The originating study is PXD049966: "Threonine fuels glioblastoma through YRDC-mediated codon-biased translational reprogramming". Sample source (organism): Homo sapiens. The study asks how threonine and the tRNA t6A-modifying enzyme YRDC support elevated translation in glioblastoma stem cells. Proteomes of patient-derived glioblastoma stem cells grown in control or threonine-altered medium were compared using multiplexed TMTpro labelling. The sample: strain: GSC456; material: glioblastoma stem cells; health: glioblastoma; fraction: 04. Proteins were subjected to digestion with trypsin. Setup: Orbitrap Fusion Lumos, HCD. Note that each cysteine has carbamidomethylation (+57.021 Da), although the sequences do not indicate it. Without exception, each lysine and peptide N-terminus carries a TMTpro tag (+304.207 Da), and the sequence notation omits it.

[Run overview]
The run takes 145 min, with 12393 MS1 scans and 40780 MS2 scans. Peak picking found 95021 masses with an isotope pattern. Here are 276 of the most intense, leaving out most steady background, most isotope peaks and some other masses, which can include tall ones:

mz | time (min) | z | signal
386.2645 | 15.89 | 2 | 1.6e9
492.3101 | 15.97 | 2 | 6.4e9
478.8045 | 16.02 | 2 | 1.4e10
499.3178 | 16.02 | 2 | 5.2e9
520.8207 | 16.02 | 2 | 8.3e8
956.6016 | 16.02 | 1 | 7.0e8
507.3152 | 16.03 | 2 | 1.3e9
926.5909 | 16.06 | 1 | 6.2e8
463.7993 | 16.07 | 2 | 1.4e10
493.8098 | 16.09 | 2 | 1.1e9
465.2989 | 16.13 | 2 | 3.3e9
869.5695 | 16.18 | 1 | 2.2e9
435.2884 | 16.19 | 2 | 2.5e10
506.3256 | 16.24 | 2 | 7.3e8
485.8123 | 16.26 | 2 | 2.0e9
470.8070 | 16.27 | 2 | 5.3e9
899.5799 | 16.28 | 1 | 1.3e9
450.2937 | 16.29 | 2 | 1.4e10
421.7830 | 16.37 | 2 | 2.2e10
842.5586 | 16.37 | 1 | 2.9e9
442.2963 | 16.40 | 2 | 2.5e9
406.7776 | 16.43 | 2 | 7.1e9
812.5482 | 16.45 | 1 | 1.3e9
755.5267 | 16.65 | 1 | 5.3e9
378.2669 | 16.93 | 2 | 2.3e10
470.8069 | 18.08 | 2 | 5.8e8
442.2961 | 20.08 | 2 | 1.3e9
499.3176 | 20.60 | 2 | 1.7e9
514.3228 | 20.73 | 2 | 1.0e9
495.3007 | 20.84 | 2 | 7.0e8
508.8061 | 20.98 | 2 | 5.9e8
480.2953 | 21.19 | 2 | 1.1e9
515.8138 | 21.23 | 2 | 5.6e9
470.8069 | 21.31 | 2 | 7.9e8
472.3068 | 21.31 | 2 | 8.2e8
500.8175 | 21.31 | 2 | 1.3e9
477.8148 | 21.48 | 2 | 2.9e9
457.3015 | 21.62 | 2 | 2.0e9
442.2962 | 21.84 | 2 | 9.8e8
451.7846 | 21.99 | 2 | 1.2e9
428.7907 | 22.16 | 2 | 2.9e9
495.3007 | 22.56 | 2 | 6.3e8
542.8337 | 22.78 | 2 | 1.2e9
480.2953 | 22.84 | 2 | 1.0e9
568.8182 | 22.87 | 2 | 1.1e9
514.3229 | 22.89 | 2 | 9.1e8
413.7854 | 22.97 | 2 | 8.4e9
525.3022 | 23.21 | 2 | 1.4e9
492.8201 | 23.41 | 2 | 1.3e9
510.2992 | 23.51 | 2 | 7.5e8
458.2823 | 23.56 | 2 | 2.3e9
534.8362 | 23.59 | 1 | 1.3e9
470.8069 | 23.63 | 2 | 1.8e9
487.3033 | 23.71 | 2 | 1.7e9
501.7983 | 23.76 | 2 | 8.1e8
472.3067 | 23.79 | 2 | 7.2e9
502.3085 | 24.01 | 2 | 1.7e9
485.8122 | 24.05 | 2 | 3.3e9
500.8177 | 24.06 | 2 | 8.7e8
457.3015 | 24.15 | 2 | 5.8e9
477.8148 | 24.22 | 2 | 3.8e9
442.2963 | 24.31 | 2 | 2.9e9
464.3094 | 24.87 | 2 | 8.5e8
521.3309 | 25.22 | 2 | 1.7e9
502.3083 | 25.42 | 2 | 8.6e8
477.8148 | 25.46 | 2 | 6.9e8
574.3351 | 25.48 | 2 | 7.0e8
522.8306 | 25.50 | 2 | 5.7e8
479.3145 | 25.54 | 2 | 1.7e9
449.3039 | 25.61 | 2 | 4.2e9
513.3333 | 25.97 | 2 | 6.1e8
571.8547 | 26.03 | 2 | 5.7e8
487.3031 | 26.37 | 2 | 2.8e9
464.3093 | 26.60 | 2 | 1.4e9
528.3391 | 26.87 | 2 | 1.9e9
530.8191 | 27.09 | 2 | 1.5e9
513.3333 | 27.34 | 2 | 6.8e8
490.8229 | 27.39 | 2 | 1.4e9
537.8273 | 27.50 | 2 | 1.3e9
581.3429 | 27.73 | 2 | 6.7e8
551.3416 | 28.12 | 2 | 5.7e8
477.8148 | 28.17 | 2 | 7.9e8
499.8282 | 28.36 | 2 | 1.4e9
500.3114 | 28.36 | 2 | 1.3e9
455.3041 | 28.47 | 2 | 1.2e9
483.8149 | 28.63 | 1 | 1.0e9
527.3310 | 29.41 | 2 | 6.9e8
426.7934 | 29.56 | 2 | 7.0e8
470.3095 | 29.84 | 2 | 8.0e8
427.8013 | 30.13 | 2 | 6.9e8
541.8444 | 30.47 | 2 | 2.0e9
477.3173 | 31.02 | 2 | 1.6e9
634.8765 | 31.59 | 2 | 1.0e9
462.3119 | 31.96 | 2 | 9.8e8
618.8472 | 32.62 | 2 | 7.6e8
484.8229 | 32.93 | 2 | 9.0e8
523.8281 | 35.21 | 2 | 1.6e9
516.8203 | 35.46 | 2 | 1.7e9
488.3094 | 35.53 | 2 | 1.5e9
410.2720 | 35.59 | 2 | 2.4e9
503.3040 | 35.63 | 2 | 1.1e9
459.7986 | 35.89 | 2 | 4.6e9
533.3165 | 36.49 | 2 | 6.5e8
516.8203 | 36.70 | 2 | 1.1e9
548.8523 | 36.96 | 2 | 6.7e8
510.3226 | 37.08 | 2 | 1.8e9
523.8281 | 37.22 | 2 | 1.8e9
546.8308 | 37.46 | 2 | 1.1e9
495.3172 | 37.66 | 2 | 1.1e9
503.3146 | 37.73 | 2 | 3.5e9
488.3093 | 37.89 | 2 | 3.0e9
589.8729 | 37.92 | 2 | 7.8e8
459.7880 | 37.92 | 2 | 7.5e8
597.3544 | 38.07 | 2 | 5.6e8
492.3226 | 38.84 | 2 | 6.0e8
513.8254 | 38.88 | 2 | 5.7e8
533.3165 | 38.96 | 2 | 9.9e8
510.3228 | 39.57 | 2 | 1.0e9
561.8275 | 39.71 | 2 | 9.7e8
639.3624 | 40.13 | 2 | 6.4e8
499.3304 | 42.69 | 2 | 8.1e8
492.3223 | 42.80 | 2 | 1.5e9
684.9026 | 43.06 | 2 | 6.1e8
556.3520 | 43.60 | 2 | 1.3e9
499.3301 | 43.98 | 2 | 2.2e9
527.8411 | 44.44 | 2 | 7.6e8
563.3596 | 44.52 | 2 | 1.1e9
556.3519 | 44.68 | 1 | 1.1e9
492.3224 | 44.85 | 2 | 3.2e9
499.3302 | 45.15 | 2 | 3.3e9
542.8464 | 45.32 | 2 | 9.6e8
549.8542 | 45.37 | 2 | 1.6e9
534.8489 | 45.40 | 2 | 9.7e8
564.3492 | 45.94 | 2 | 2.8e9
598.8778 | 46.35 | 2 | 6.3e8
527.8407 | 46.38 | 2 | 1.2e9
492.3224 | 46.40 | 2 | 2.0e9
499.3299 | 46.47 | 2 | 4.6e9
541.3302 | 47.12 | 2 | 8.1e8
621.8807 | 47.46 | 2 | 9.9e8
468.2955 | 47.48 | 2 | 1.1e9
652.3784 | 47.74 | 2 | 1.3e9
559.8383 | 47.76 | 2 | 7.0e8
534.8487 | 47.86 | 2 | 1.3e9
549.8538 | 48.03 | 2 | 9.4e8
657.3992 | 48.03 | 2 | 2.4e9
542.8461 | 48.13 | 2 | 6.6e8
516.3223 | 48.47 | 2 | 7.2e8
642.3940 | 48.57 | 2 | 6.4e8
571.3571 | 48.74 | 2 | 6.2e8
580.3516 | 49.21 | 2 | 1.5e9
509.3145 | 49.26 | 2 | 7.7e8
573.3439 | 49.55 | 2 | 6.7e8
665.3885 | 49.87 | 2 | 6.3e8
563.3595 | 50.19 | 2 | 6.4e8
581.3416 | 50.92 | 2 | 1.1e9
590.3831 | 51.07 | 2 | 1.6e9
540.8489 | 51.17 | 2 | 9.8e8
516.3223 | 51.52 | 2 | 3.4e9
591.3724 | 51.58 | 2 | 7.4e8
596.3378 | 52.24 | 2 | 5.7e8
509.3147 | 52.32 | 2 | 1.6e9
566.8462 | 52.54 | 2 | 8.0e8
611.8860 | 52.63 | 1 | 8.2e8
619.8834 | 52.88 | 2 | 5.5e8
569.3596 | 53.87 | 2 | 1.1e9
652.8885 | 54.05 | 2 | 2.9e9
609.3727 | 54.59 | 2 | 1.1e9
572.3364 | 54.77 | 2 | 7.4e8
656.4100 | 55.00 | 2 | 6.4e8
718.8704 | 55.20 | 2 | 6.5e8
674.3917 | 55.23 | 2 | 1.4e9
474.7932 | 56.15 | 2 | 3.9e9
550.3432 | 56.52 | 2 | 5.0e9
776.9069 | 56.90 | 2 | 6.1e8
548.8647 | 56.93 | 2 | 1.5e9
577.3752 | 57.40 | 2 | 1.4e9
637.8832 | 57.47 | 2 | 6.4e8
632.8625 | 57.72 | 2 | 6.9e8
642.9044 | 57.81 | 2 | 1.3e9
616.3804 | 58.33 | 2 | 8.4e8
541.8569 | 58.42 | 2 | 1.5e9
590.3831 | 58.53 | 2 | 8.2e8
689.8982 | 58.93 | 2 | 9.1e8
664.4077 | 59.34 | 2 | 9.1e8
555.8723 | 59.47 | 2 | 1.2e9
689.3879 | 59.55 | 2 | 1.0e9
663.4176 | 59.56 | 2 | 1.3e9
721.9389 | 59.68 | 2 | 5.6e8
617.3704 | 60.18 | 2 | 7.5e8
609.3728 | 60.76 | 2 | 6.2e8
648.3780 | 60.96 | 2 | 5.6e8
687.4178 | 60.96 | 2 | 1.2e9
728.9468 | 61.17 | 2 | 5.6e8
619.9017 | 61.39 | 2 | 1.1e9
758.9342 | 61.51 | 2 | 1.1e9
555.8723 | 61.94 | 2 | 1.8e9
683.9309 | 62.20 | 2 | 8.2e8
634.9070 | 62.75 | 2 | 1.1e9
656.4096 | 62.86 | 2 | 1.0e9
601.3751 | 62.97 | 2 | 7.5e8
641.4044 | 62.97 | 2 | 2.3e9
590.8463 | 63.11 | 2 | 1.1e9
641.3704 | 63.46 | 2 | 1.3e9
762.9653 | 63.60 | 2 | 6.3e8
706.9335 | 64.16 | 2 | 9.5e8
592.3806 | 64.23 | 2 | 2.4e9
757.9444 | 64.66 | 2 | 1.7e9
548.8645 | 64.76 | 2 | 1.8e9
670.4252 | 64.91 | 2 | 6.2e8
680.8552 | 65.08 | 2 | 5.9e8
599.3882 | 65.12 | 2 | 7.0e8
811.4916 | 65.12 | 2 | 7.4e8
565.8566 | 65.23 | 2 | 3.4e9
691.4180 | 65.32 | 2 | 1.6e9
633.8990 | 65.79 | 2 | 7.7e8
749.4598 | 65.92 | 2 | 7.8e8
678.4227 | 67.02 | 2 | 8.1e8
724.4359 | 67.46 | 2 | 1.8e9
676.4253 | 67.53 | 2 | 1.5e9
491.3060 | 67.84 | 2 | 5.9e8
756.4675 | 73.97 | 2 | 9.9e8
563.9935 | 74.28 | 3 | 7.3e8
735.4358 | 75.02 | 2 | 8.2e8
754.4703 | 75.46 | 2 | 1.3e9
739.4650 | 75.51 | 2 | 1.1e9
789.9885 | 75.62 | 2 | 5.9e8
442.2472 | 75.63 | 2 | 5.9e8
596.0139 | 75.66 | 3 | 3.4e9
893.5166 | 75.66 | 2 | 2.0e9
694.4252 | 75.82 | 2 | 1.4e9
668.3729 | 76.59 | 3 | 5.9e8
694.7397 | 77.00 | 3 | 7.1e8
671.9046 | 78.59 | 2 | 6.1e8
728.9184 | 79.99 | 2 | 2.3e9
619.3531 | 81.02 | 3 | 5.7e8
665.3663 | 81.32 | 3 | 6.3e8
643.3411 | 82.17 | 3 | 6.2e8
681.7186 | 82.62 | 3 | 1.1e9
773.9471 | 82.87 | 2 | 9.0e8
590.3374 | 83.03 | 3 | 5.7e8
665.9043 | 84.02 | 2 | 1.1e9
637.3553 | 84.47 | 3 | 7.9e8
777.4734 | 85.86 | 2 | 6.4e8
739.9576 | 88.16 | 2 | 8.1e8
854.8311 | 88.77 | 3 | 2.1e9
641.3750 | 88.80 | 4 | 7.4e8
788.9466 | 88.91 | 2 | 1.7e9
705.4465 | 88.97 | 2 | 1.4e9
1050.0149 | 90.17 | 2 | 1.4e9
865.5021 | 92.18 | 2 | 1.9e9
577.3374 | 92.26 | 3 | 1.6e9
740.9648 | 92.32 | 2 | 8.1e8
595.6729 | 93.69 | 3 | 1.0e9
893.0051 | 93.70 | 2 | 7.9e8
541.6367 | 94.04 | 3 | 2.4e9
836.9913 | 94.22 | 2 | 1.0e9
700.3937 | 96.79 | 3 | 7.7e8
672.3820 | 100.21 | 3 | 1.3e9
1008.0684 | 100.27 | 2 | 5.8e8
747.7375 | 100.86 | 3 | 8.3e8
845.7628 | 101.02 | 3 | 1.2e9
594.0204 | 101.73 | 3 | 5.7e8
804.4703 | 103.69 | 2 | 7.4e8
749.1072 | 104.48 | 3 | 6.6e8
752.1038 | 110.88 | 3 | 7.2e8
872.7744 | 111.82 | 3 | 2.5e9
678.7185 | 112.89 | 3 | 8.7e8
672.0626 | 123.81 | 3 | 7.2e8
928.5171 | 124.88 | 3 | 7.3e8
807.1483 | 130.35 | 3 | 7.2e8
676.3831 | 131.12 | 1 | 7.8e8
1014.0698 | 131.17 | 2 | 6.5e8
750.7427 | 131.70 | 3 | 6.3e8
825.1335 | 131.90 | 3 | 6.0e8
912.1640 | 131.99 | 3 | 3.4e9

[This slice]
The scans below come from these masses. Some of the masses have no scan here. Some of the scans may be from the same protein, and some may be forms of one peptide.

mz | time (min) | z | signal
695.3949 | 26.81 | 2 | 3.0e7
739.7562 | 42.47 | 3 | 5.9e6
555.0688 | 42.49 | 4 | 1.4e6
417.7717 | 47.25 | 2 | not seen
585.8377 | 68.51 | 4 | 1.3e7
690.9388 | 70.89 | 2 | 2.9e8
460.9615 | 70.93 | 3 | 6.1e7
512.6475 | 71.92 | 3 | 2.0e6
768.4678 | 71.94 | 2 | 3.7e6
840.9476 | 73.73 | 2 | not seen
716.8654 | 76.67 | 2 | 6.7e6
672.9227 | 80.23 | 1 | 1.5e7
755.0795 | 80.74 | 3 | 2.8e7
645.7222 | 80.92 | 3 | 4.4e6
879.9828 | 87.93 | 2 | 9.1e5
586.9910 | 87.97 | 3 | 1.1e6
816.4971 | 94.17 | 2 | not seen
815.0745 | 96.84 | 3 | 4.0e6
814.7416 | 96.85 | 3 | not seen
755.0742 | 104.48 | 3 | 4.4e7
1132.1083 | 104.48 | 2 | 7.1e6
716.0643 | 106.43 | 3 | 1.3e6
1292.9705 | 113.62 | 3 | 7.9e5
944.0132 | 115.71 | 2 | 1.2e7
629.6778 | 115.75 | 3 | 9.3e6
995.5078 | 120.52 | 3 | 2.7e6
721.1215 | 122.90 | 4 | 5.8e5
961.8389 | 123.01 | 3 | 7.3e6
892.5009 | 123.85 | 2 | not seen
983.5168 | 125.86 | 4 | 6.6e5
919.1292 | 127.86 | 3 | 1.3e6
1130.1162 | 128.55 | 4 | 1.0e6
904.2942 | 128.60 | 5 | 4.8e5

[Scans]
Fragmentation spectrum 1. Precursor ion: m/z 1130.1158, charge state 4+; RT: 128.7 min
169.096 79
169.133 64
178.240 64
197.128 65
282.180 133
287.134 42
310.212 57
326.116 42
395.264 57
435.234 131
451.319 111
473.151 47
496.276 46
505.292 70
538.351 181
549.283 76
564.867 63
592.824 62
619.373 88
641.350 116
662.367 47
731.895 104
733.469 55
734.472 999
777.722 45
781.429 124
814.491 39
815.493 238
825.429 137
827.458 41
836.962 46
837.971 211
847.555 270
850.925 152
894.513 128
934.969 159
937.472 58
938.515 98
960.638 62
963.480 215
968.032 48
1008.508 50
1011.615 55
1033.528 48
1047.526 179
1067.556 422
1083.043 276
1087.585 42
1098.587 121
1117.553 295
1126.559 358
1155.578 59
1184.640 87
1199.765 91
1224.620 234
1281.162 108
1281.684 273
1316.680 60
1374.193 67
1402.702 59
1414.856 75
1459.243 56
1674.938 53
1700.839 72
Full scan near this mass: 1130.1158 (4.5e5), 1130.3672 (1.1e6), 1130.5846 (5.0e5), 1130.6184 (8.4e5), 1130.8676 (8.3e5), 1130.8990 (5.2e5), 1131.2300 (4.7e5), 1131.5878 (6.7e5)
Likeliest peptide: EDLYLEPQVGHDPAGPAASPVLADGLSVSQAPAILPVSK - 0.99
Assignments: internal PA = 169.096; internal PV-CO = 169.133; internal PV = 197.128; internal PAI = 282.180; internal SQA = 287.134; y3-H2O++ = 310.212; internal PAIL = 395.264; y1 = 451.319; internal PVLAD = 496.276; y2 = 538.351; b2 = 549.283; y8++ = 564.867; b3 = 662.367; y4 = 734.472; b4 = 825.429; y5 = 847.555; b12++ = 850.925; b14++ = 934.969; b5 = 938.515; y6 = 960.638; b15++ = 963.480; b17++ = 1047.526; b6 = 1067.556; b18++ = 1083.043; b19-H2O++ = 1117.553; b19++ = 1126.559; y9 = 1199.765; b21++ = 1224.620; b22++ = 1281.162; b23++ = 1316.680; b24++ = 1374.193; b25++ = 1402.702; y11 = 1414.856; b26++ = 1459.243; b12 = 1700.839
Probable second peptide in the scan: NSLPVPVLETYNTCDTPPPLNNLTPYR [z=3] - y3 = 435.234; b3 = 619.373; b5 = 815.493; b7 = 1011.615; y9 = 1087.585; y10 = 1184.640; y11 = 1281.684

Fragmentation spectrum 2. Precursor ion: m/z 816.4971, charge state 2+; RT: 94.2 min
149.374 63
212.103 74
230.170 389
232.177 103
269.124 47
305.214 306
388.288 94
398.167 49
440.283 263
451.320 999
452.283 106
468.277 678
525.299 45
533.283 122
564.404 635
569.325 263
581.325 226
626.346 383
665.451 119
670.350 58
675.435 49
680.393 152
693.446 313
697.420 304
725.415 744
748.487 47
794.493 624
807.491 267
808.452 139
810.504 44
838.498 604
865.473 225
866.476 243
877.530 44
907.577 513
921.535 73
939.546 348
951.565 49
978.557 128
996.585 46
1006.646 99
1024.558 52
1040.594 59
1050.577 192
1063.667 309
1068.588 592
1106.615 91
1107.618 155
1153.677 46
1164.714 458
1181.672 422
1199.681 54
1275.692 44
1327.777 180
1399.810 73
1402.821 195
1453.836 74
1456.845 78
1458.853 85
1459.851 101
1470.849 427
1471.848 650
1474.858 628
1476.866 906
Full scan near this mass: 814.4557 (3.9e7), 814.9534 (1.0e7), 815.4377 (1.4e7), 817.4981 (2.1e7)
Likeliest peptide: YTGVLTELK - 0.99
Assignments: whole tag = 305.214; a1 = 440.283; y1 = 451.320; b1 = 468.277; y2 = 564.404; b2 = 569.325; b3 = 626.346; y3-H2O = 675.435; y3 = 693.446; a4 = 697.420; b4 = 725.415; y4 = 794.493; precursor-H2O++ = 807.491; a5 = 810.504; b5 = 838.498; y5 = 907.577; b6-H2O = 921.535; b6 = 939.546; y6 = 1006.646; a7 = 1040.594; b7-H2O = 1050.577; y7 = 1063.667; b7 = 1068.588; a8 = 1153.677; y8 = 1164.714; b8 = 1181.672
Probable second peptide in the scan: FEVQGLQPNGEEM[Oxidation]TLK [z=3] - b2 = 581.325; y3 = 665.451; b3 = 680.393; b4 = 808.452; b5 = 865.473; b6 = 978.557; b7 = 1106.615

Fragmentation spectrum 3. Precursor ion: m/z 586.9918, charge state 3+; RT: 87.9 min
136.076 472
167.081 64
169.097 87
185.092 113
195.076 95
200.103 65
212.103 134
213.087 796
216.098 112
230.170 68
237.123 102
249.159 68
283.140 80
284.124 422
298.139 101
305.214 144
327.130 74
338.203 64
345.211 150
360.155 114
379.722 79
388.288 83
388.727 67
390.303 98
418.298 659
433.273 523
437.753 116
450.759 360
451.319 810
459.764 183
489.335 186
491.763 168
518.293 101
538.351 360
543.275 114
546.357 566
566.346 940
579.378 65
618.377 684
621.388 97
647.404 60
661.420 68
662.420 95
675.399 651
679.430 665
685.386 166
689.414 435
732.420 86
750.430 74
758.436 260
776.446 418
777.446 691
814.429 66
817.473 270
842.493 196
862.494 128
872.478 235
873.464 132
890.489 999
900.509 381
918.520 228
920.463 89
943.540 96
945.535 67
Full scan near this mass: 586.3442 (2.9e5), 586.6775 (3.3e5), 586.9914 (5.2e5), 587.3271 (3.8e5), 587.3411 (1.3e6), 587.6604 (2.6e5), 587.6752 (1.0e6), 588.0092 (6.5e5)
Likeliest peptide: IPFDPAEM[Oxidation]SK - 0.99
Assignments: whole tag = 305.214; a1 = 390.303; b1 = 418.298; y1 = 451.319; y6-CH4SO++ = 459.764; y6++ = 491.763; y2 = 538.351; y3-CH4SO = 621.388; b3 = 662.420; y3 = 685.386; y4-CH4SO = 750.430; b4 = 777.446; y4 = 814.429; y6-CH4SO = 918.520; b6 = 945.535

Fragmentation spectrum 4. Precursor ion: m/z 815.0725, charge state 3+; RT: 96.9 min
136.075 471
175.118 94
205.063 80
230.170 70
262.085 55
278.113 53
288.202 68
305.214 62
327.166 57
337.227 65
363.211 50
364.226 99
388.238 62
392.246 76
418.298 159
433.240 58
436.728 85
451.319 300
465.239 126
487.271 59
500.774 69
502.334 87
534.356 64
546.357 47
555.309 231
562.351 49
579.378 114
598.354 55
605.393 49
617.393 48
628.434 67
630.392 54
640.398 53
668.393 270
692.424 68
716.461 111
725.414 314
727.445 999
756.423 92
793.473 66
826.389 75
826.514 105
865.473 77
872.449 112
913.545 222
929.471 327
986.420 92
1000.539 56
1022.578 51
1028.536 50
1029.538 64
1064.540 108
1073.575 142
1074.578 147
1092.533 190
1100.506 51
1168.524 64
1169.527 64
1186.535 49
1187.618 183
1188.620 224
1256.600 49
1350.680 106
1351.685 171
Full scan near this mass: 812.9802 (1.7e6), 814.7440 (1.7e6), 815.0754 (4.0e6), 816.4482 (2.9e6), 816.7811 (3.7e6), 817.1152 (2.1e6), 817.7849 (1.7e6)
Likeliest peptide: SYIGM[Oxidation]GYYNCSVPQTILR isolated at M+1 - 0.75; or SYIGM[Oxidation]GYYN[Deamidated]CSVPQTILR - 0.10
The extra dalton could be deamidation or an isotope peak.
Assignments for the first candidate: imm. Y = 136.075; y1 = 175.118; internal GM[Oxidation] = 205.063; internal GM[Oxidation]G = 262.085; internal YN = 278.113; y2 = 288.202; whole tag = 305.214; internal PQT = 327.166; y6++ = 364.226; b1 = 392.246; y4 = 502.334; b2 = 555.309; y5 = 630.392; a3 = 640.398; b3 = 668.393; b4 = 725.414; y6 = 727.445; y7 = 826.514; b6-CH4SO = 865.473; b5 = 872.449; y8 = 913.545; b6 = 929.471; b7-CH4SO = 1028.536; b7-CH4SO iso1 = 1029.538; a7 = 1064.540; y9 = 1073.575; y9 iso1 = 1074.578; b7 = 1092.533; y10 = 1187.618; y10 iso1 = 1188.620; y11 = 1350.680; y11 iso1 = 1351.685

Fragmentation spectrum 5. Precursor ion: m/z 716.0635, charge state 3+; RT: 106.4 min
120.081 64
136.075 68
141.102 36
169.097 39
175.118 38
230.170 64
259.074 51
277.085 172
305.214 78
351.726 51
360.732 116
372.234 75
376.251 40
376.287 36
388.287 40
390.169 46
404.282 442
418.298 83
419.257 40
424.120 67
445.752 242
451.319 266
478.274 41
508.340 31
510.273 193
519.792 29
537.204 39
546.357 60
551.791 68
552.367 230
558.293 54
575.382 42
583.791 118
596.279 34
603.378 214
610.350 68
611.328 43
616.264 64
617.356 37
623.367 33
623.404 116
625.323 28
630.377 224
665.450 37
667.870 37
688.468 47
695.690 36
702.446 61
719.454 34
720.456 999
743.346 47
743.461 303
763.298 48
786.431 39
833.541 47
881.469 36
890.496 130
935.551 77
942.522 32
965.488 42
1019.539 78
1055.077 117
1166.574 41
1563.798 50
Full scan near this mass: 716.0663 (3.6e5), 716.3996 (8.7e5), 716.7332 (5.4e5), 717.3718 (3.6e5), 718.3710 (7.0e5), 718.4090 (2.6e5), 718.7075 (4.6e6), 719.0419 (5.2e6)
Likeliest peptide: VPELM[Oxidation]EM[Oxidation]FLPATK - 0.99
Assignments: imm. F = 120.081; internal PA-CO = 141.102; internal PA = 169.097; internal M[Oxidation]E-H2O = 259.074; internal M[Oxidation]E = 277.085; whole tag = 305.214; y4-H2O++ = 351.726; y4++ = 360.732; a1 = 376.287; internal ELM[Oxidation] = 390.169; b1 = 404.282; internal M[Oxidation]EM[Oxidation] = 424.120; y1 = 451.319; internal LM[Oxidation]EM[Oxidation] = 537.204; y2 = 552.367; internal PELM[Oxidation]E = 616.264; y3 = 623.404; b3 = 630.377; y4-H2O = 702.446; y4 = 720.456; b4 = 743.461; internal PELM[Oxidation]EM[Oxidation] = 763.298; y5 = 833.541; b5 = 890.496; b6 = 1019.539; b7 = 1166.574

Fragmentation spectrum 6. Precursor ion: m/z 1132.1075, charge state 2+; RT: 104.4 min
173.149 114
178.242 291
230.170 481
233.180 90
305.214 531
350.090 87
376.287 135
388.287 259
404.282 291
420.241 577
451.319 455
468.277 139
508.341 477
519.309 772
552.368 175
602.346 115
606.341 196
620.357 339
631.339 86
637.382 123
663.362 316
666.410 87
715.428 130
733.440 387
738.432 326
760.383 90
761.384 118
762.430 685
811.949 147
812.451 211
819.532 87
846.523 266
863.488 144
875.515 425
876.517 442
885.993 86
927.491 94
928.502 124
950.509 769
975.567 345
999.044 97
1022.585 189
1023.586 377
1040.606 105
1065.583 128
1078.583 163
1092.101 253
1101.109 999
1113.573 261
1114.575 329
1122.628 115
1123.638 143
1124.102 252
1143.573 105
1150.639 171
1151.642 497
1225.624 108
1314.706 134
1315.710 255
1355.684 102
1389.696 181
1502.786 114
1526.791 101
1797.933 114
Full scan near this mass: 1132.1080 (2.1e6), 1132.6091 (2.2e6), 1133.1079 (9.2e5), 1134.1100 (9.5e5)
Likeliest peptide: DVSGVLFQYPDTEGK - 0.99
Assignments: whole tag = 305.214; b1 = 420.241; y1 = 451.319; y2 = 508.341; b2 = 519.309; b3 = 606.341; y3-NH3 = 620.357; y3 = 637.382; b4 = 663.362; y4 = 738.432; b5 = 762.430; b6 = 875.515; b6 iso1 = 876.517; y6 = 950.509; b7 = 1022.585; y7 = 1113.573; y7 iso1 = 1114.575; b8 = 1150.639

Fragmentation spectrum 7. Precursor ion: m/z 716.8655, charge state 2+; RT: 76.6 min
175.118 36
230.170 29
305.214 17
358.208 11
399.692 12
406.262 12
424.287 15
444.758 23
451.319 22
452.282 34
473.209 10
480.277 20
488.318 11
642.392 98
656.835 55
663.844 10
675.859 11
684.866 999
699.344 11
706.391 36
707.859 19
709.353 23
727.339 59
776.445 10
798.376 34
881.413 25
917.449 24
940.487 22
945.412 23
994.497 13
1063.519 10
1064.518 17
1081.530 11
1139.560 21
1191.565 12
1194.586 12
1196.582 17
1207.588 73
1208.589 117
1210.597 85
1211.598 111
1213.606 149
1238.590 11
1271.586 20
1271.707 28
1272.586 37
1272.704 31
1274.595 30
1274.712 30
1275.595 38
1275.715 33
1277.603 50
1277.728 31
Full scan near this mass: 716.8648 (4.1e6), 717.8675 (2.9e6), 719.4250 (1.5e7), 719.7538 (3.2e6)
Likeliest peptide: FCDAM[Oxidation]ISIR - 0.90
Assignments: y1 = 175.118; whole tag = 305.214; y3-NH3 = 358.208; a1 = 424.287; b1 = 452.282; y4 = 488.318; y6-CH4SO = 642.392; precursor-CH4SO++ = 684.866; a3 = 699.344; y6 = 706.391; precursor-H2O++ = 707.859; b3 = 727.339; b4 = 798.376; b5-CH4SO = 881.413; y8-CH4SO = 917.449; b5 = 945.412; b6-CH4SO = 994.497; b7-CH4SO = 1081.530

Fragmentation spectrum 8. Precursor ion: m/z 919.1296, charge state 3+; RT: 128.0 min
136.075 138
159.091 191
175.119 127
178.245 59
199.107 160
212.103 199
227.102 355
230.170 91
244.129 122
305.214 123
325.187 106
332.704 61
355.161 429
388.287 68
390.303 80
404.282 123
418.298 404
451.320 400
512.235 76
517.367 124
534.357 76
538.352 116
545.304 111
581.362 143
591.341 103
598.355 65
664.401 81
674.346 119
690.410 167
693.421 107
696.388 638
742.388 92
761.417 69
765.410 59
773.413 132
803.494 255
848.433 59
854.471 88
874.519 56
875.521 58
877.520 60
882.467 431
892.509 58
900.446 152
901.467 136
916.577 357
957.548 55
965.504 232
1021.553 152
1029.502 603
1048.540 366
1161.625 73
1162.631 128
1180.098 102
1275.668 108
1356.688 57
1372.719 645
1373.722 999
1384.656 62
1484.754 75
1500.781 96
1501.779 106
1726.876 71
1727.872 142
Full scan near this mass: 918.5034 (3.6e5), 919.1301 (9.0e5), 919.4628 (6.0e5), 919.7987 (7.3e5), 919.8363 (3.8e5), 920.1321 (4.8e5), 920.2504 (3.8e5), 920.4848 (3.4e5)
Likeliest peptide: IYDWM[Oxidation]PEQPNIFQVEQLER - 0.99
Assignments: imm. Y = 136.075; imm. W = 159.091; y1 = 175.119; internal PE-CO = 199.107; internal PN = 212.103; internal PE = 227.102; whole tag = 305.214; internal PNI = 325.187; internal PEQ = 355.161; a1 = 390.303; b1 = 418.298; y4 = 545.304; b2 = 581.362; y5 = 674.346; b3 = 696.388; y6 = 773.413; a4 = 854.471; b4 = 882.467; y7 = 901.467; b5-CH4SO = 965.504; b5 = 1029.502; y8 = 1048.540; y9 = 1161.625; y10 = 1275.668; y11 = 1372.719; y11 iso1 = 1373.722; y12 = 1500.781; y12 iso1 = 1501.779; y14 = 1726.876; y14 iso1 = 1727.872

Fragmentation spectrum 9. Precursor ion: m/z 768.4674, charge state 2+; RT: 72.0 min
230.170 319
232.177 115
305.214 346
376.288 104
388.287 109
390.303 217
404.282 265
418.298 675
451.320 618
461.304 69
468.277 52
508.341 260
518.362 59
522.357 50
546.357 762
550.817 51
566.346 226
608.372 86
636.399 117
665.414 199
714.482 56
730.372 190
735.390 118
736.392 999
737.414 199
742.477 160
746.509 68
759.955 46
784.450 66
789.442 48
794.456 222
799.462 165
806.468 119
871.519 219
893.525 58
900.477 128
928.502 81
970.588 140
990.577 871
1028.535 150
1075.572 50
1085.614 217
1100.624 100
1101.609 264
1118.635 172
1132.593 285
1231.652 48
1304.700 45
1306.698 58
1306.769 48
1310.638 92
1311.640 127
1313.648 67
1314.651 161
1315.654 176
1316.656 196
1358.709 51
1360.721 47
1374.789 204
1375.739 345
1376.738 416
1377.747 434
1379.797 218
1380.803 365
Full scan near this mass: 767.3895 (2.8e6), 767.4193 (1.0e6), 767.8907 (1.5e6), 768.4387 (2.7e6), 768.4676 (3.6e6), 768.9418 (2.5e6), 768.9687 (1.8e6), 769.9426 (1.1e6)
Likeliest peptide: IQPVEVDK - 0.99
Assignments: whole tag = 305.214; a1 = 390.303; b1 = 418.298; y1 = 451.320; a2 = 518.362; b2 = 546.357; y7-H2O++ = 550.817; y2 = 566.346; y3 = 665.414; a4 = 714.482; b4 = 742.477; precursor-NH3++ = 759.955; y4 = 794.456; b5 = 871.519; y5 = 893.525; b6 = 970.588; y6 = 990.577; b7 = 1085.614; y7-H2O = 1100.624; y7-NH3 = 1101.609; y7 = 1118.635

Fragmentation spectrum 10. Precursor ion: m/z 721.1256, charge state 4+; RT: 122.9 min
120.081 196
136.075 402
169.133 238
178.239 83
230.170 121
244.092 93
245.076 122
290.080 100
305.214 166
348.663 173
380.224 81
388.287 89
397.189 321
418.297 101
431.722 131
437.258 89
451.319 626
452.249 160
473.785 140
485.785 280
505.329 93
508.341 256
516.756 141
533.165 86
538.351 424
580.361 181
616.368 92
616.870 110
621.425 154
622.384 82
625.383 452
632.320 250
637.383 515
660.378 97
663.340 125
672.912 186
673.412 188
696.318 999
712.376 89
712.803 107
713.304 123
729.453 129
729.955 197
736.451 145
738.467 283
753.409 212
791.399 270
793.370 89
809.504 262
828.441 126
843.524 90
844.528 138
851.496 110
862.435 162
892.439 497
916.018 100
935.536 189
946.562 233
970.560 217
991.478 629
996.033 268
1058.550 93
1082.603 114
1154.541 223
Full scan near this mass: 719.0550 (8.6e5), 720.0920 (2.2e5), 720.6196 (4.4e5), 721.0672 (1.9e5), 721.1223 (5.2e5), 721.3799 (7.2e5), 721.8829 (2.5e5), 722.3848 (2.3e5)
Likeliest peptide: M[Oxidation]EDPVCENEILATLHAISSK - 0.99
Assignments: whole tag = 305.214; y1 = 451.319; b1 = 452.249; y6++ = 473.785; internal CENE = 533.165; y2 = 538.351; y9++ = 616.368; y9++ iso1 = 616.870; y3 = 625.383; b3-CH4SO = 632.320; y10++ = 672.912; y10++ iso1 = 673.412; b3 = 696.318; y11++ = 729.453; y11++ iso1 = 729.955; y4 = 738.467; b4 = 793.370; y5 = 809.504; b5-CH4SO = 828.441; b5 = 892.439; y6 = 946.562

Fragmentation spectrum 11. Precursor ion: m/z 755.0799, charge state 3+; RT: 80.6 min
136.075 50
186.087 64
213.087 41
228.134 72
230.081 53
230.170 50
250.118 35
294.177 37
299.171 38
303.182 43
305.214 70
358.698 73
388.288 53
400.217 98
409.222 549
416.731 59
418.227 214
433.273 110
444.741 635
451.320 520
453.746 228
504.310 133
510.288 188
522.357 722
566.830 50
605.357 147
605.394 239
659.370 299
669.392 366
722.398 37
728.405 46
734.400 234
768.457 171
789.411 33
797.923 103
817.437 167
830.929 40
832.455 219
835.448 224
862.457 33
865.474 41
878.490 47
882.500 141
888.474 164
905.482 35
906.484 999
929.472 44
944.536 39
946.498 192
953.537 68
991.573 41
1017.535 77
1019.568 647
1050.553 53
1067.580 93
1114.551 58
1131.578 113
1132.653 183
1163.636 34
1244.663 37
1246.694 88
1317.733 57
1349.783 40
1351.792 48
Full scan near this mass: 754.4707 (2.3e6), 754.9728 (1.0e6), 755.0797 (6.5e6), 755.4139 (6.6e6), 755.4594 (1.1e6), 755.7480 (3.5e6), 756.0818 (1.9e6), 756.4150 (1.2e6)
Likeliest peptide: QATETAILNANYM[Oxidation]AK - 0.99
Assignments: imm. Y = 136.075; internal NA = 186.087; internal LN = 228.134; internal LNA = 299.171; whole tag = 305.214; y4++ = 416.731; b1 = 433.273; y1 = 451.320; b2 = 504.310; y2 = 522.357; b3 = 605.357; y3-CH4SO = 605.394; y3 = 669.392; b4 = 734.400; y4-CH4SO = 768.457; b5-H2O = 817.437; y4 = 832.455; b5 = 835.448; a6 = 878.490; y5-CH4SO = 882.500; b6-H2O = 888.474; b6 = 906.484; y5-NH3 = 929.472; y5 = 946.498; y6-CH4SO = 953.537; a7 = 991.573; y6 = 1017.535; b7 = 1019.568; y7-CH4SO = 1067.580; y7-NH3 = 1114.551; y7 = 1131.578; b8 = 1132.653; y8 = 1244.663; b9 = 1246.694; b10 = 1317.733

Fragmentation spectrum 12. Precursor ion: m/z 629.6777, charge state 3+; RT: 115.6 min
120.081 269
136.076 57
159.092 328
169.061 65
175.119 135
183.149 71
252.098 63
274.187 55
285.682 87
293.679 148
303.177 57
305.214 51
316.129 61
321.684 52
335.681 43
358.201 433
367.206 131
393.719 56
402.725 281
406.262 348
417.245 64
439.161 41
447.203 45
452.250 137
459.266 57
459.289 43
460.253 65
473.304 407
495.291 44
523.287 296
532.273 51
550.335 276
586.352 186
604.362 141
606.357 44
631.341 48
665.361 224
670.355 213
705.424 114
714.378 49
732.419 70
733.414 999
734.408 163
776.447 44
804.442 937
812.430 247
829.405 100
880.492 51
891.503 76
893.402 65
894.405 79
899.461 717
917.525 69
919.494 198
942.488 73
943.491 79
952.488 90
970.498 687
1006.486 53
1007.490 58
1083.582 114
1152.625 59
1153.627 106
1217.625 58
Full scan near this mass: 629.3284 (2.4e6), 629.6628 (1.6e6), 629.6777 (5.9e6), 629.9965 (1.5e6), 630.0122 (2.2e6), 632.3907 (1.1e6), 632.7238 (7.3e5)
Likeliest peptide: TPTEALASFDYIVR - 0.99
Assignments: imm. F = 120.081; imm. Y = 136.076; y1 = 175.119; y2 = 274.187; whole tag = 305.214; b1 = 406.262; y4 = 550.335; b3-H2O = 586.352; b3 = 604.362; y5 = 665.361; a5 = 776.447; b5 = 804.442; y6 = 812.430; y7 = 899.461; b6 = 917.525; y8-H2O = 952.488; y8 = 970.498; y9 = 1083.582

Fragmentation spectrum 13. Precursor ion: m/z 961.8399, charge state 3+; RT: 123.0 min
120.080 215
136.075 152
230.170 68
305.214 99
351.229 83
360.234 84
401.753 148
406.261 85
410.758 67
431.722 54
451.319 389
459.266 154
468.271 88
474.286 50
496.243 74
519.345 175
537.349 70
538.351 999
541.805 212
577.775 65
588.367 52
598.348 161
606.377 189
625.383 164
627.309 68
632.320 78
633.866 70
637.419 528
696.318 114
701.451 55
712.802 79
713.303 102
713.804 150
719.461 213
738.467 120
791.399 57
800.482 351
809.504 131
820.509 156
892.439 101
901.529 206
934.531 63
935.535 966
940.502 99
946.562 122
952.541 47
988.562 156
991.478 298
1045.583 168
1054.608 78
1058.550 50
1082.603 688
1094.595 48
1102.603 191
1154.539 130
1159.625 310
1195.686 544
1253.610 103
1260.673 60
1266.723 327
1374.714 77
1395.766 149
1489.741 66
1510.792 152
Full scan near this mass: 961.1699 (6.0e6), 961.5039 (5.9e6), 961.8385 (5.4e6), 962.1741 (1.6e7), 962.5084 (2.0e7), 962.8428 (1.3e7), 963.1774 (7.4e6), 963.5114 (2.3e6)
Likeliest peptide: M[Oxidation]EDPVCENEILATLHAISSK isolated at M+2 - 0.90
Assignments: whole tag = 305.214; y1 = 451.319; y2 = 538.351; y3 = 625.383; b3-CH4SO = 632.320; b3 = 696.318; y4 = 738.467; y5 = 809.504; b5 = 892.439; y6 = 946.562

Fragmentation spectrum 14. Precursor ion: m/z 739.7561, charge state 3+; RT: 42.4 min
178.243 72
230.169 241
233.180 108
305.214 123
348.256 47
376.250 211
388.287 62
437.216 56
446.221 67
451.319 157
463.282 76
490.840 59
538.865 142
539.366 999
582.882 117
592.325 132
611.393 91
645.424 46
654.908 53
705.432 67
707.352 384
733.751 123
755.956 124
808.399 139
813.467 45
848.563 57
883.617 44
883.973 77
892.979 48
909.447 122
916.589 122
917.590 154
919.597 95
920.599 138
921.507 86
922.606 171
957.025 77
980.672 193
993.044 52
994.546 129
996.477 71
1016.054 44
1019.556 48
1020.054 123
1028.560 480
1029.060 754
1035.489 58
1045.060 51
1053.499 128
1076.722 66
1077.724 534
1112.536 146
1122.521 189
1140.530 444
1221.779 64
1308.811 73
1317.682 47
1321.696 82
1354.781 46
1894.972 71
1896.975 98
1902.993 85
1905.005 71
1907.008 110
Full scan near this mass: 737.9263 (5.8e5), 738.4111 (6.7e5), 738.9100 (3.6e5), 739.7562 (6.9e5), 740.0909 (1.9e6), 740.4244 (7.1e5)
Likeliest peptide: ASEDTTSGSPPKK - 0.99
Assignments: whole tag = 305.214; a1 = 348.256; b1 = 376.250; y1 = 451.319; b2 = 463.282; y3++ = 490.840; y4++ = 539.366; y5++ = 582.882; b3 = 592.325; y6++ = 611.393; y7++ = 654.908; y8++ = 705.432; b4 = 707.352; precursor-H2O+++ = 733.751; y9++ = 755.956; b5 = 808.399; y10++ = 813.467; y2 = 883.617; b12++ = 883.973; b6 = 909.447; y12++ = 921.507; y3 = 980.672; b7 = 996.477; b8-H2O = 1035.489; b8 = 1053.499; y4 = 1077.724; a9 = 1112.536; b9-H2O = 1122.521; b9 = 1140.530; y6 = 1221.779; y7 = 1308.811

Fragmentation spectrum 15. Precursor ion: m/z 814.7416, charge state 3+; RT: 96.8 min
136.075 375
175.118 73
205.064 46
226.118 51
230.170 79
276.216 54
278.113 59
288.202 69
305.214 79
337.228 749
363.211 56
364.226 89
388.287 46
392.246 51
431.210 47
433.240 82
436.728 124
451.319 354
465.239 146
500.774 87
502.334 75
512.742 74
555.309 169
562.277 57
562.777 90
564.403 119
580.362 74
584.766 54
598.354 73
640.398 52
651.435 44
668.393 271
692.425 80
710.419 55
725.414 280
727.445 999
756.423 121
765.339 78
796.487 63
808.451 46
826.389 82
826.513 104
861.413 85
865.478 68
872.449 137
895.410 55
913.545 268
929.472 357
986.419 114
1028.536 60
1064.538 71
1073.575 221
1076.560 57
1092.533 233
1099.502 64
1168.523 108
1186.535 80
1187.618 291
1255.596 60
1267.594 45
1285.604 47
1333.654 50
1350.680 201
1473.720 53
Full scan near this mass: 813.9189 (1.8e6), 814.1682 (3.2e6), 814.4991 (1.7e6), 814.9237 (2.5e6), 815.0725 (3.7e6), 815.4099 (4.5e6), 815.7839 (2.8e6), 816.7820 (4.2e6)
Likeliest peptide: SYIGM[Oxidation]GYYNCSVPQTILR - 0.99
Assignments: imm. Y = 136.075; y1 = 175.118; internal GM[Oxidation] = 205.064; internal PQ = 226.118; internal YN = 278.113; y2 = 288.202; whole tag = 305.214; y6++ = 364.226; b1 = 392.246; y4 = 502.334; b2 = 555.309; a3 = 640.398; b3 = 668.393; y6-NH3 = 710.419; b4 = 725.414; y6 = 727.445; b5-CH4SO = 808.451; y7 = 826.513; b6-CH4SO = 865.478; b5 = 872.449; y8 = 913.545; b6 = 929.472; b7-CH4SO = 1028.536; a7 = 1064.538; y9 = 1073.575; b7 = 1092.533; y10 = 1187.618; b8 = 1255.596; y11-NH3 = 1333.654; y11 = 1350.680

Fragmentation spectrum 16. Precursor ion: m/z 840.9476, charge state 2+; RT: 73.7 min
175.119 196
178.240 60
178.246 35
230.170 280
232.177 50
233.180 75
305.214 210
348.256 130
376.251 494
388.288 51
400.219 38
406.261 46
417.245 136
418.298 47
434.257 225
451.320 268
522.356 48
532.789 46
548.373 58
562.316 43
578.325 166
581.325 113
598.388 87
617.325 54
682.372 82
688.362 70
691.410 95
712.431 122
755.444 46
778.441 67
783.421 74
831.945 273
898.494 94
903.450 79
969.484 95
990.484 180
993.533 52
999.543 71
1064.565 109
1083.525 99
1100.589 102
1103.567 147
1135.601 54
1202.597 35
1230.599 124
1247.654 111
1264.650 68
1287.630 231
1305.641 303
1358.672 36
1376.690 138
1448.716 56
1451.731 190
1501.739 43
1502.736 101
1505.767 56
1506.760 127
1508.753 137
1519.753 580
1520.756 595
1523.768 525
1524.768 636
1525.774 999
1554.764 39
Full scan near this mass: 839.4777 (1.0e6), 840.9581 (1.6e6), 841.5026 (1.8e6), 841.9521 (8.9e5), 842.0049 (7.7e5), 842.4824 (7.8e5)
Likeliest peptide: unidentified

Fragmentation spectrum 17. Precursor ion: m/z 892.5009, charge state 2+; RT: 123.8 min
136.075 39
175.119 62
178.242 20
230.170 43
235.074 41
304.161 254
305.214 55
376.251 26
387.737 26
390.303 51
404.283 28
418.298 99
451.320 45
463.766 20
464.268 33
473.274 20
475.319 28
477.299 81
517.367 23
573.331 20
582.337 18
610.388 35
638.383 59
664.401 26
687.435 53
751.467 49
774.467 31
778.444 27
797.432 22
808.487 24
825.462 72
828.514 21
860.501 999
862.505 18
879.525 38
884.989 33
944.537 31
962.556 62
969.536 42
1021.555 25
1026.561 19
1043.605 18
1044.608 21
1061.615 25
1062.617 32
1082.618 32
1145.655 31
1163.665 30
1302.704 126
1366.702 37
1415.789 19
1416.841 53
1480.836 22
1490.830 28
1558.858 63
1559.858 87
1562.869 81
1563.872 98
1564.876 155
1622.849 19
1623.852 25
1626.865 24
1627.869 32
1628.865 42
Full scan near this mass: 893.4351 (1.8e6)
Likeliest peptide: IGYLGAM[Oxidation]LLLDER - 0.99
Assignments: imm. Y = 136.075; y1 = 175.119; y2 = 304.161; whole tag = 305.214; a1 = 390.303; b1 = 418.298; b2 = 475.319; a3 = 610.388; b3 = 638.383; b4 = 751.467; b5 = 808.487; precursor-CH4SO++ = 860.501; b6 = 879.525; b7-CH4SO = 962.556; y9-CH4SO = 969.536; b7 = 1026.561; y10-CH4SO = 1082.618; y12-CH4SO = 1302.704; y12 = 1366.702; b11-CH4SO = 1416.841; b11 = 1480.836

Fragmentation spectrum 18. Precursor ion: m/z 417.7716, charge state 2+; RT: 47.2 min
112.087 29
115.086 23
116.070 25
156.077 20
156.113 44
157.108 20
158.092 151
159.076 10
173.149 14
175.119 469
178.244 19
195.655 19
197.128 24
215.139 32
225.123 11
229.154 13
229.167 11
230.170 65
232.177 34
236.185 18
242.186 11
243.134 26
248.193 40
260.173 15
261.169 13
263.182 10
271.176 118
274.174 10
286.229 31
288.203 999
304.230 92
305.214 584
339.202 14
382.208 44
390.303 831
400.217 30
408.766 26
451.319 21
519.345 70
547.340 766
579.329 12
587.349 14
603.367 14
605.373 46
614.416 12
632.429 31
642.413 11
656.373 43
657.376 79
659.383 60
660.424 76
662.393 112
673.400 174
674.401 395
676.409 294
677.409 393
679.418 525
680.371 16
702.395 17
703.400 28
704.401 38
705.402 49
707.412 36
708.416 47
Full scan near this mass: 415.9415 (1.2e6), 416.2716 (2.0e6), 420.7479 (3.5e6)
Likeliest peptide: unidentified

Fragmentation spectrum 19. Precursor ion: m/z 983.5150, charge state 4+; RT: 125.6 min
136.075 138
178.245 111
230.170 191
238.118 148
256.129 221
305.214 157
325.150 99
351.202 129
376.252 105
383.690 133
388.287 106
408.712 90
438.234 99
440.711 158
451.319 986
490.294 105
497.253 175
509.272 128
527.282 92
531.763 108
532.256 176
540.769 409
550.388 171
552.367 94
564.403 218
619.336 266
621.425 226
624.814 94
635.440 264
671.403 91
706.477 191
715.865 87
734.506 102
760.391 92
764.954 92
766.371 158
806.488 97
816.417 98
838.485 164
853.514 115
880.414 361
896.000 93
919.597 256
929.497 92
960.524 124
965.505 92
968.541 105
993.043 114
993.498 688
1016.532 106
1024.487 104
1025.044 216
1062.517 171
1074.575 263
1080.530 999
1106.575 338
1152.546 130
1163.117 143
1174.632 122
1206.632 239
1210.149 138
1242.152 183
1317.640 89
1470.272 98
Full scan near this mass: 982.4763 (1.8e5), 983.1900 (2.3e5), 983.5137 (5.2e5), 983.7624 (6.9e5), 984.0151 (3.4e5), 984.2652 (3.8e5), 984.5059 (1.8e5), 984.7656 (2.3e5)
Likeliest peptide: ANEM[Oxidation]NISPASLASLYEEDFKQDM[Oxidation]AALK - 0.99
Assignments: imm. Y = 136.075; internal SPA-H2O = 238.118; internal SPA = 256.129; whole tag = 305.214; b1 = 376.252; y1 = 451.319; b2 = 490.294; internal PASLAS = 527.282; y2 = 564.403; b3 = 619.336; y3 = 635.440; y4 = 706.477; y8++ = 764.954; b4 = 766.371; y9-CH4SO++ = 806.488; b5-CH4SO = 816.417; y9++ = 838.485; y5 = 853.514; b5 = 880.414; y10++ = 896.000; b6-CH4SO = 929.497; y11++ = 960.524; a6 = 965.505; y6 = 968.541; y12-CH4SO++ = 993.043; b6 = 993.498; y12-NH3++ = 1016.532; y12++ = 1025.044; b7-H2O = 1062.517; y13-CH4SO++ = 1074.575; b7 = 1080.530; y13++ = 1106.575; y14++ = 1163.117; y15-CH4SO++ = 1174.632; y15++ = 1206.632; y16-CH4SO++ = 1210.149; y16++ = 1242.152; b10-H2O = 1317.640

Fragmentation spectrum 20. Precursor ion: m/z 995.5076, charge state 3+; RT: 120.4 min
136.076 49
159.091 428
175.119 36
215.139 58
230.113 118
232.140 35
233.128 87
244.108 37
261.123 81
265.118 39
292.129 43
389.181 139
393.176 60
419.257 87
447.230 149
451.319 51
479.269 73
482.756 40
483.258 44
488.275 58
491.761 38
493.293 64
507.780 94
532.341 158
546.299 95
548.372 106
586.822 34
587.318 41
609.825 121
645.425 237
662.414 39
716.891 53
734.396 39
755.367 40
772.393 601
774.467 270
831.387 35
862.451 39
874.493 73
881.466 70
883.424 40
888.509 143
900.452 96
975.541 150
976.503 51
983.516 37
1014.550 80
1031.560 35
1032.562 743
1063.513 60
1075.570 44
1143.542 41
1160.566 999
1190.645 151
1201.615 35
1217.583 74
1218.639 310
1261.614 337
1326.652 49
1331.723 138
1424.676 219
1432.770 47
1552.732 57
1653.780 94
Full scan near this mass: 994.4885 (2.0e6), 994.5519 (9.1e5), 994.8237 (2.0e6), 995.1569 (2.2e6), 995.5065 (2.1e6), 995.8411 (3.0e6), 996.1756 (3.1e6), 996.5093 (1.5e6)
Likeliest peptide: NLLENSGWITQYTPYQPEVSQGR - 0.99
Assignments: imm. Y = 136.076; imm. W = 159.091; y1 = 175.119; internal IT = 215.139; internal TQ = 230.113; y2 = 232.140; internal PY-CO = 233.128; internal GW = 244.108; internal PY = 261.123; internal YT = 265.118; internal QY = 292.129; internal PYQ = 389.181; internal TQY = 393.176; b1 = 419.257; y4 = 447.230; b2 = 532.341; y5 = 546.299; b3 = 645.425; y7-NH3 = 755.367; y7 = 772.393; b4 = 774.467; y8-NH3 = 883.424; b5 = 888.509; y8 = 900.452; b6 = 975.541; b7-H2O = 1014.550; b7 = 1032.562; y9 = 1063.513; y10-NH3 = 1143.542; y10 = 1160.566; a8 = 1190.645; b8-NH3 = 1201.615; b8 = 1218.639; y11 = 1261.614; b9 = 1331.723; y12 = 1424.676; b10 = 1432.770; y13 = 1552.732; y14 = 1653.780

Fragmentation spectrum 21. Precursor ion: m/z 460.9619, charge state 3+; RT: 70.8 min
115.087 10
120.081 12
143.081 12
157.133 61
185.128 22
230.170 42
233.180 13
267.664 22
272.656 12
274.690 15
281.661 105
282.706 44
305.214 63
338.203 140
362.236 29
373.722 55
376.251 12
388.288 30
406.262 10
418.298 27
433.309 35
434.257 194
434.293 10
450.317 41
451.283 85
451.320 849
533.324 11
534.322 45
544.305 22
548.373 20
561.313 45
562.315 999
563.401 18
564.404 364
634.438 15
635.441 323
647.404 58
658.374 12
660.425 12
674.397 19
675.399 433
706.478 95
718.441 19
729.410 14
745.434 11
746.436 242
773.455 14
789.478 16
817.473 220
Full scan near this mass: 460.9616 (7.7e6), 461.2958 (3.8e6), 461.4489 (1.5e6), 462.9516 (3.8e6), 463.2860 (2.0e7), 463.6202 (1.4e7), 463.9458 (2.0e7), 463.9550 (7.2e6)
Likeliest peptide: EQLAALK - 0.99
Assignments: internal AA-CO = 115.087; internal AA = 143.081; internal LA-CO = 157.133; internal LA = 185.128; y2++ = 282.706; whole tag = 305.214; a1 = 406.262; y1-H2O = 433.309; b1 = 434.257; y1-NH3 = 434.293; y1 = 451.320; a2 = 534.322; b2-H2O = 544.305; b2 = 562.315; y2 = 564.404; y3 = 635.441; a3 = 647.404; b3-NH3 = 658.374; b3 = 675.399; y4 = 706.478; a4 = 718.441; b4-NH3 = 729.410; b4 = 746.436; a5 = 789.478; b5 = 817.473

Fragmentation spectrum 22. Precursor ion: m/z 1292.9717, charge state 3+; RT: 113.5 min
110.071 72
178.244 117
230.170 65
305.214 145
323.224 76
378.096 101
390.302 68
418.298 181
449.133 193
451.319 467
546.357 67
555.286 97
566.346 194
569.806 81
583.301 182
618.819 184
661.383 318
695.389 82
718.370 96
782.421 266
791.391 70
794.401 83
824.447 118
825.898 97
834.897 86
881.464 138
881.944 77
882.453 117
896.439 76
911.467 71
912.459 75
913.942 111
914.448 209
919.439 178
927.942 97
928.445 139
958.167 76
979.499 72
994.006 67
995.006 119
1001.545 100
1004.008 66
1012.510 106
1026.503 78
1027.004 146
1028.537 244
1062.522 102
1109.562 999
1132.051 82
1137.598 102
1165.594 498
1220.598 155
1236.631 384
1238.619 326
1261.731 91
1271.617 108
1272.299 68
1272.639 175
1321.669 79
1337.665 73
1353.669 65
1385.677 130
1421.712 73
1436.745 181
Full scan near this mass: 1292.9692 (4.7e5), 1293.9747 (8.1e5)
Likeliest peptide: LQDYGFHAPTM[Oxidation]SWPVAGTLM[Oxidation]VEPTESEDK - 0.99
Assignments: imm. H = 110.071; whole tag = 305.214; a1 = 390.302; b1 = 418.298; y1 = 451.319; b2 = 546.357; y7++ = 555.286; y2 = 566.346; b7++ = 583.301; b8++ = 618.819; b3 = 661.383; y3 = 695.389; y4 = 782.421; b11++ = 791.391; b4 = 824.447; b12-H2O++ = 825.898; b12++ = 834.897; b5 = 881.464; y5 = 911.467; b13++ = 927.942; b13++ iso1 = 928.445; y6 = 1012.510; b6 = 1028.537; y7 = 1109.562; b18-NH3++ = 1132.051; a7 = 1137.598; b7 = 1165.594; y8-H2O = 1220.598; b8 = 1236.631; y9 = 1337.665

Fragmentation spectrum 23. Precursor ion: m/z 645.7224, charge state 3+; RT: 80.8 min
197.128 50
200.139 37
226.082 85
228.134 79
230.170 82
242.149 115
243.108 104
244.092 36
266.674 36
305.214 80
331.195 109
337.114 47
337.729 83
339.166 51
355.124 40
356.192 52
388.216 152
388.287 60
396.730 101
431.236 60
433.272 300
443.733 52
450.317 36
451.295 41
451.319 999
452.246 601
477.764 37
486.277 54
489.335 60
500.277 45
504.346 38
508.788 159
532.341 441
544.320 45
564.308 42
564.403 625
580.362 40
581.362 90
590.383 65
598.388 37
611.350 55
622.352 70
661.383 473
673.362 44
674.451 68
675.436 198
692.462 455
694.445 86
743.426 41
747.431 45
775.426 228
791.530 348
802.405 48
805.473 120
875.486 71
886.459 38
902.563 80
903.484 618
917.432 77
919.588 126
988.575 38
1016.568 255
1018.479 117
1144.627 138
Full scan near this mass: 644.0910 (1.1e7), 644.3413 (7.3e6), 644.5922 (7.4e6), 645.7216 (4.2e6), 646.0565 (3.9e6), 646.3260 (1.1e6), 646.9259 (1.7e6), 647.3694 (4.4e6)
Likeliest peptide: QVENQLQVQLK - 0.99
Assignments: internal QV-CO = 200.139; internal EN-H2O = 226.082; internal QV = 228.134; internal QL = 242.149; internal NQ = 243.108; internal EN = 244.092; whole tag = 305.214; internal NQL = 356.192; b1 = 433.272; y1 = 451.319; a2 = 504.346; b2 = 532.341; y2 = 564.403; b3 = 661.383; y3-H2O = 674.451; y3-NH3 = 675.436; y3 = 692.462; y10-NH3++ = 743.426; a4 = 747.431; b4 = 775.426; y4 = 791.530; a5 = 875.486; b5-NH3 = 886.459; y5-NH3 = 902.563; b5 = 903.484; y5 = 919.588; a6 = 988.575; b6 = 1016.568; b7 = 1144.627

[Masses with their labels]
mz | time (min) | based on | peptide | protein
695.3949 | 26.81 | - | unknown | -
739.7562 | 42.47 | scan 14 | ASEDTTSGSPPKK | API5
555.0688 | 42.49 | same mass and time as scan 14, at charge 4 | ASEDTTSGSPPKK | API5
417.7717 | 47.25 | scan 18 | unknown | -
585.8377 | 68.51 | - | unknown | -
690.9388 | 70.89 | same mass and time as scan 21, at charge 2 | EQLAALK | ATP5IF1
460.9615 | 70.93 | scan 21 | EQLAALK | ATP5IF1
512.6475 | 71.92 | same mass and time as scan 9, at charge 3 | IQPVEVDK | GLDC
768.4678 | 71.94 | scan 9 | IQPVEVDK | GLDC
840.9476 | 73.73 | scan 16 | unknown | -
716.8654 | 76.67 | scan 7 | FCDAM[Oxidation]ISIR | GLDC
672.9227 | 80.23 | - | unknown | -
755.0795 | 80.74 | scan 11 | QATETAILNANYM[Oxidation]AK | GLDC
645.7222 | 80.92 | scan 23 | QVENQLQVQLK | RNF214
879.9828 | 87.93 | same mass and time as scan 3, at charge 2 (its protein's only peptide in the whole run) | IPFDPAEM[Oxidation]SK | RIGI (rests on one peptide)
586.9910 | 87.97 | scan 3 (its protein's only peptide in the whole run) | IPFDPAEM[Oxidation]SK | RIGI (rests on one peptide)
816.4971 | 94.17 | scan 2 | YTGVLTELK | GLDC
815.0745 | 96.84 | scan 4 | SYIGM[Oxidation]GYYNCSVPQTILR isolated at M+1 (uncertain) | GLDC
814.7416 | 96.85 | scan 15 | SYIGM[Oxidation]GYYNCSVPQTILR | GLDC
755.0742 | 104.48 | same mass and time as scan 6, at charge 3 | DVSGVLFQYPDTEGK | GLDC
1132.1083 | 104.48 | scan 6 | DVSGVLFQYPDTEGK | GLDC
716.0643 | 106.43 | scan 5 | VPELM[Oxidation]EM[Oxidation]FLPATK | AP1G1
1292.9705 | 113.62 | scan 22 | LQDYGFHAPTM[Oxidation]SWPVAGTLM[Oxidation]VEPTESEDK | GLDC
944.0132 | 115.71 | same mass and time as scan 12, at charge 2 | TPTEALASFDYIVR | PTGES2
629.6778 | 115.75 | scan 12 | TPTEALASFDYIVR | PTGES2
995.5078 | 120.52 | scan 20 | NLLENSGWITQYTPYQPEVSQGR | GLDC
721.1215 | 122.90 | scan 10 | M[Oxidation]EDPVCENEILATLHAISSK | GLDC
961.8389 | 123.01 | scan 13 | M[Oxidation]EDPVCENEILATLHAISSK isolated at M+2 | GLDC
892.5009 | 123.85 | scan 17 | IGYLGAM[Oxidation]LLLDER | AP1G1
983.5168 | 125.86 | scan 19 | ANEM[Oxidation]NISPASLASLYEEDFKQDM[Oxidation]AALK | CARS2
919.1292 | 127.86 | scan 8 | IYDWM[Oxidation]PEQPNIFQVEQLER | GPCPD1
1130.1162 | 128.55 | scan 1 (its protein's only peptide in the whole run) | EDLYLEPQVGHDPAGPAASPVLADGLSVSQAPAILPVSK | TEX2 (rests on one peptide)
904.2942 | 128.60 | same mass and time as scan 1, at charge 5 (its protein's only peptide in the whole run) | EDLYLEPQVGHDPAGPAASPVLADGLSVSQAPAILPVSK | TEX2 (rests on one peptide)

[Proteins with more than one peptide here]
- Scans 2, 4, 6, 7, 9, 10, 11, 13, 15, 20 and 22: 9 peptides of Glycine dehydrogenase (decarboxylating), mitochondrial (GLDC, P23378). These scans cover residues 107-126, 132-172, 239-247, 258-272, 665-672, 828-842, 885-913 and 919-927 of its 1020 residues.
- Scans 5 and 17: 2 peptides of AP-1 complex subunit gamma-1 (AP1G1, O43747). These scans cover residues 84-96 and 168-180 of its 822 residues.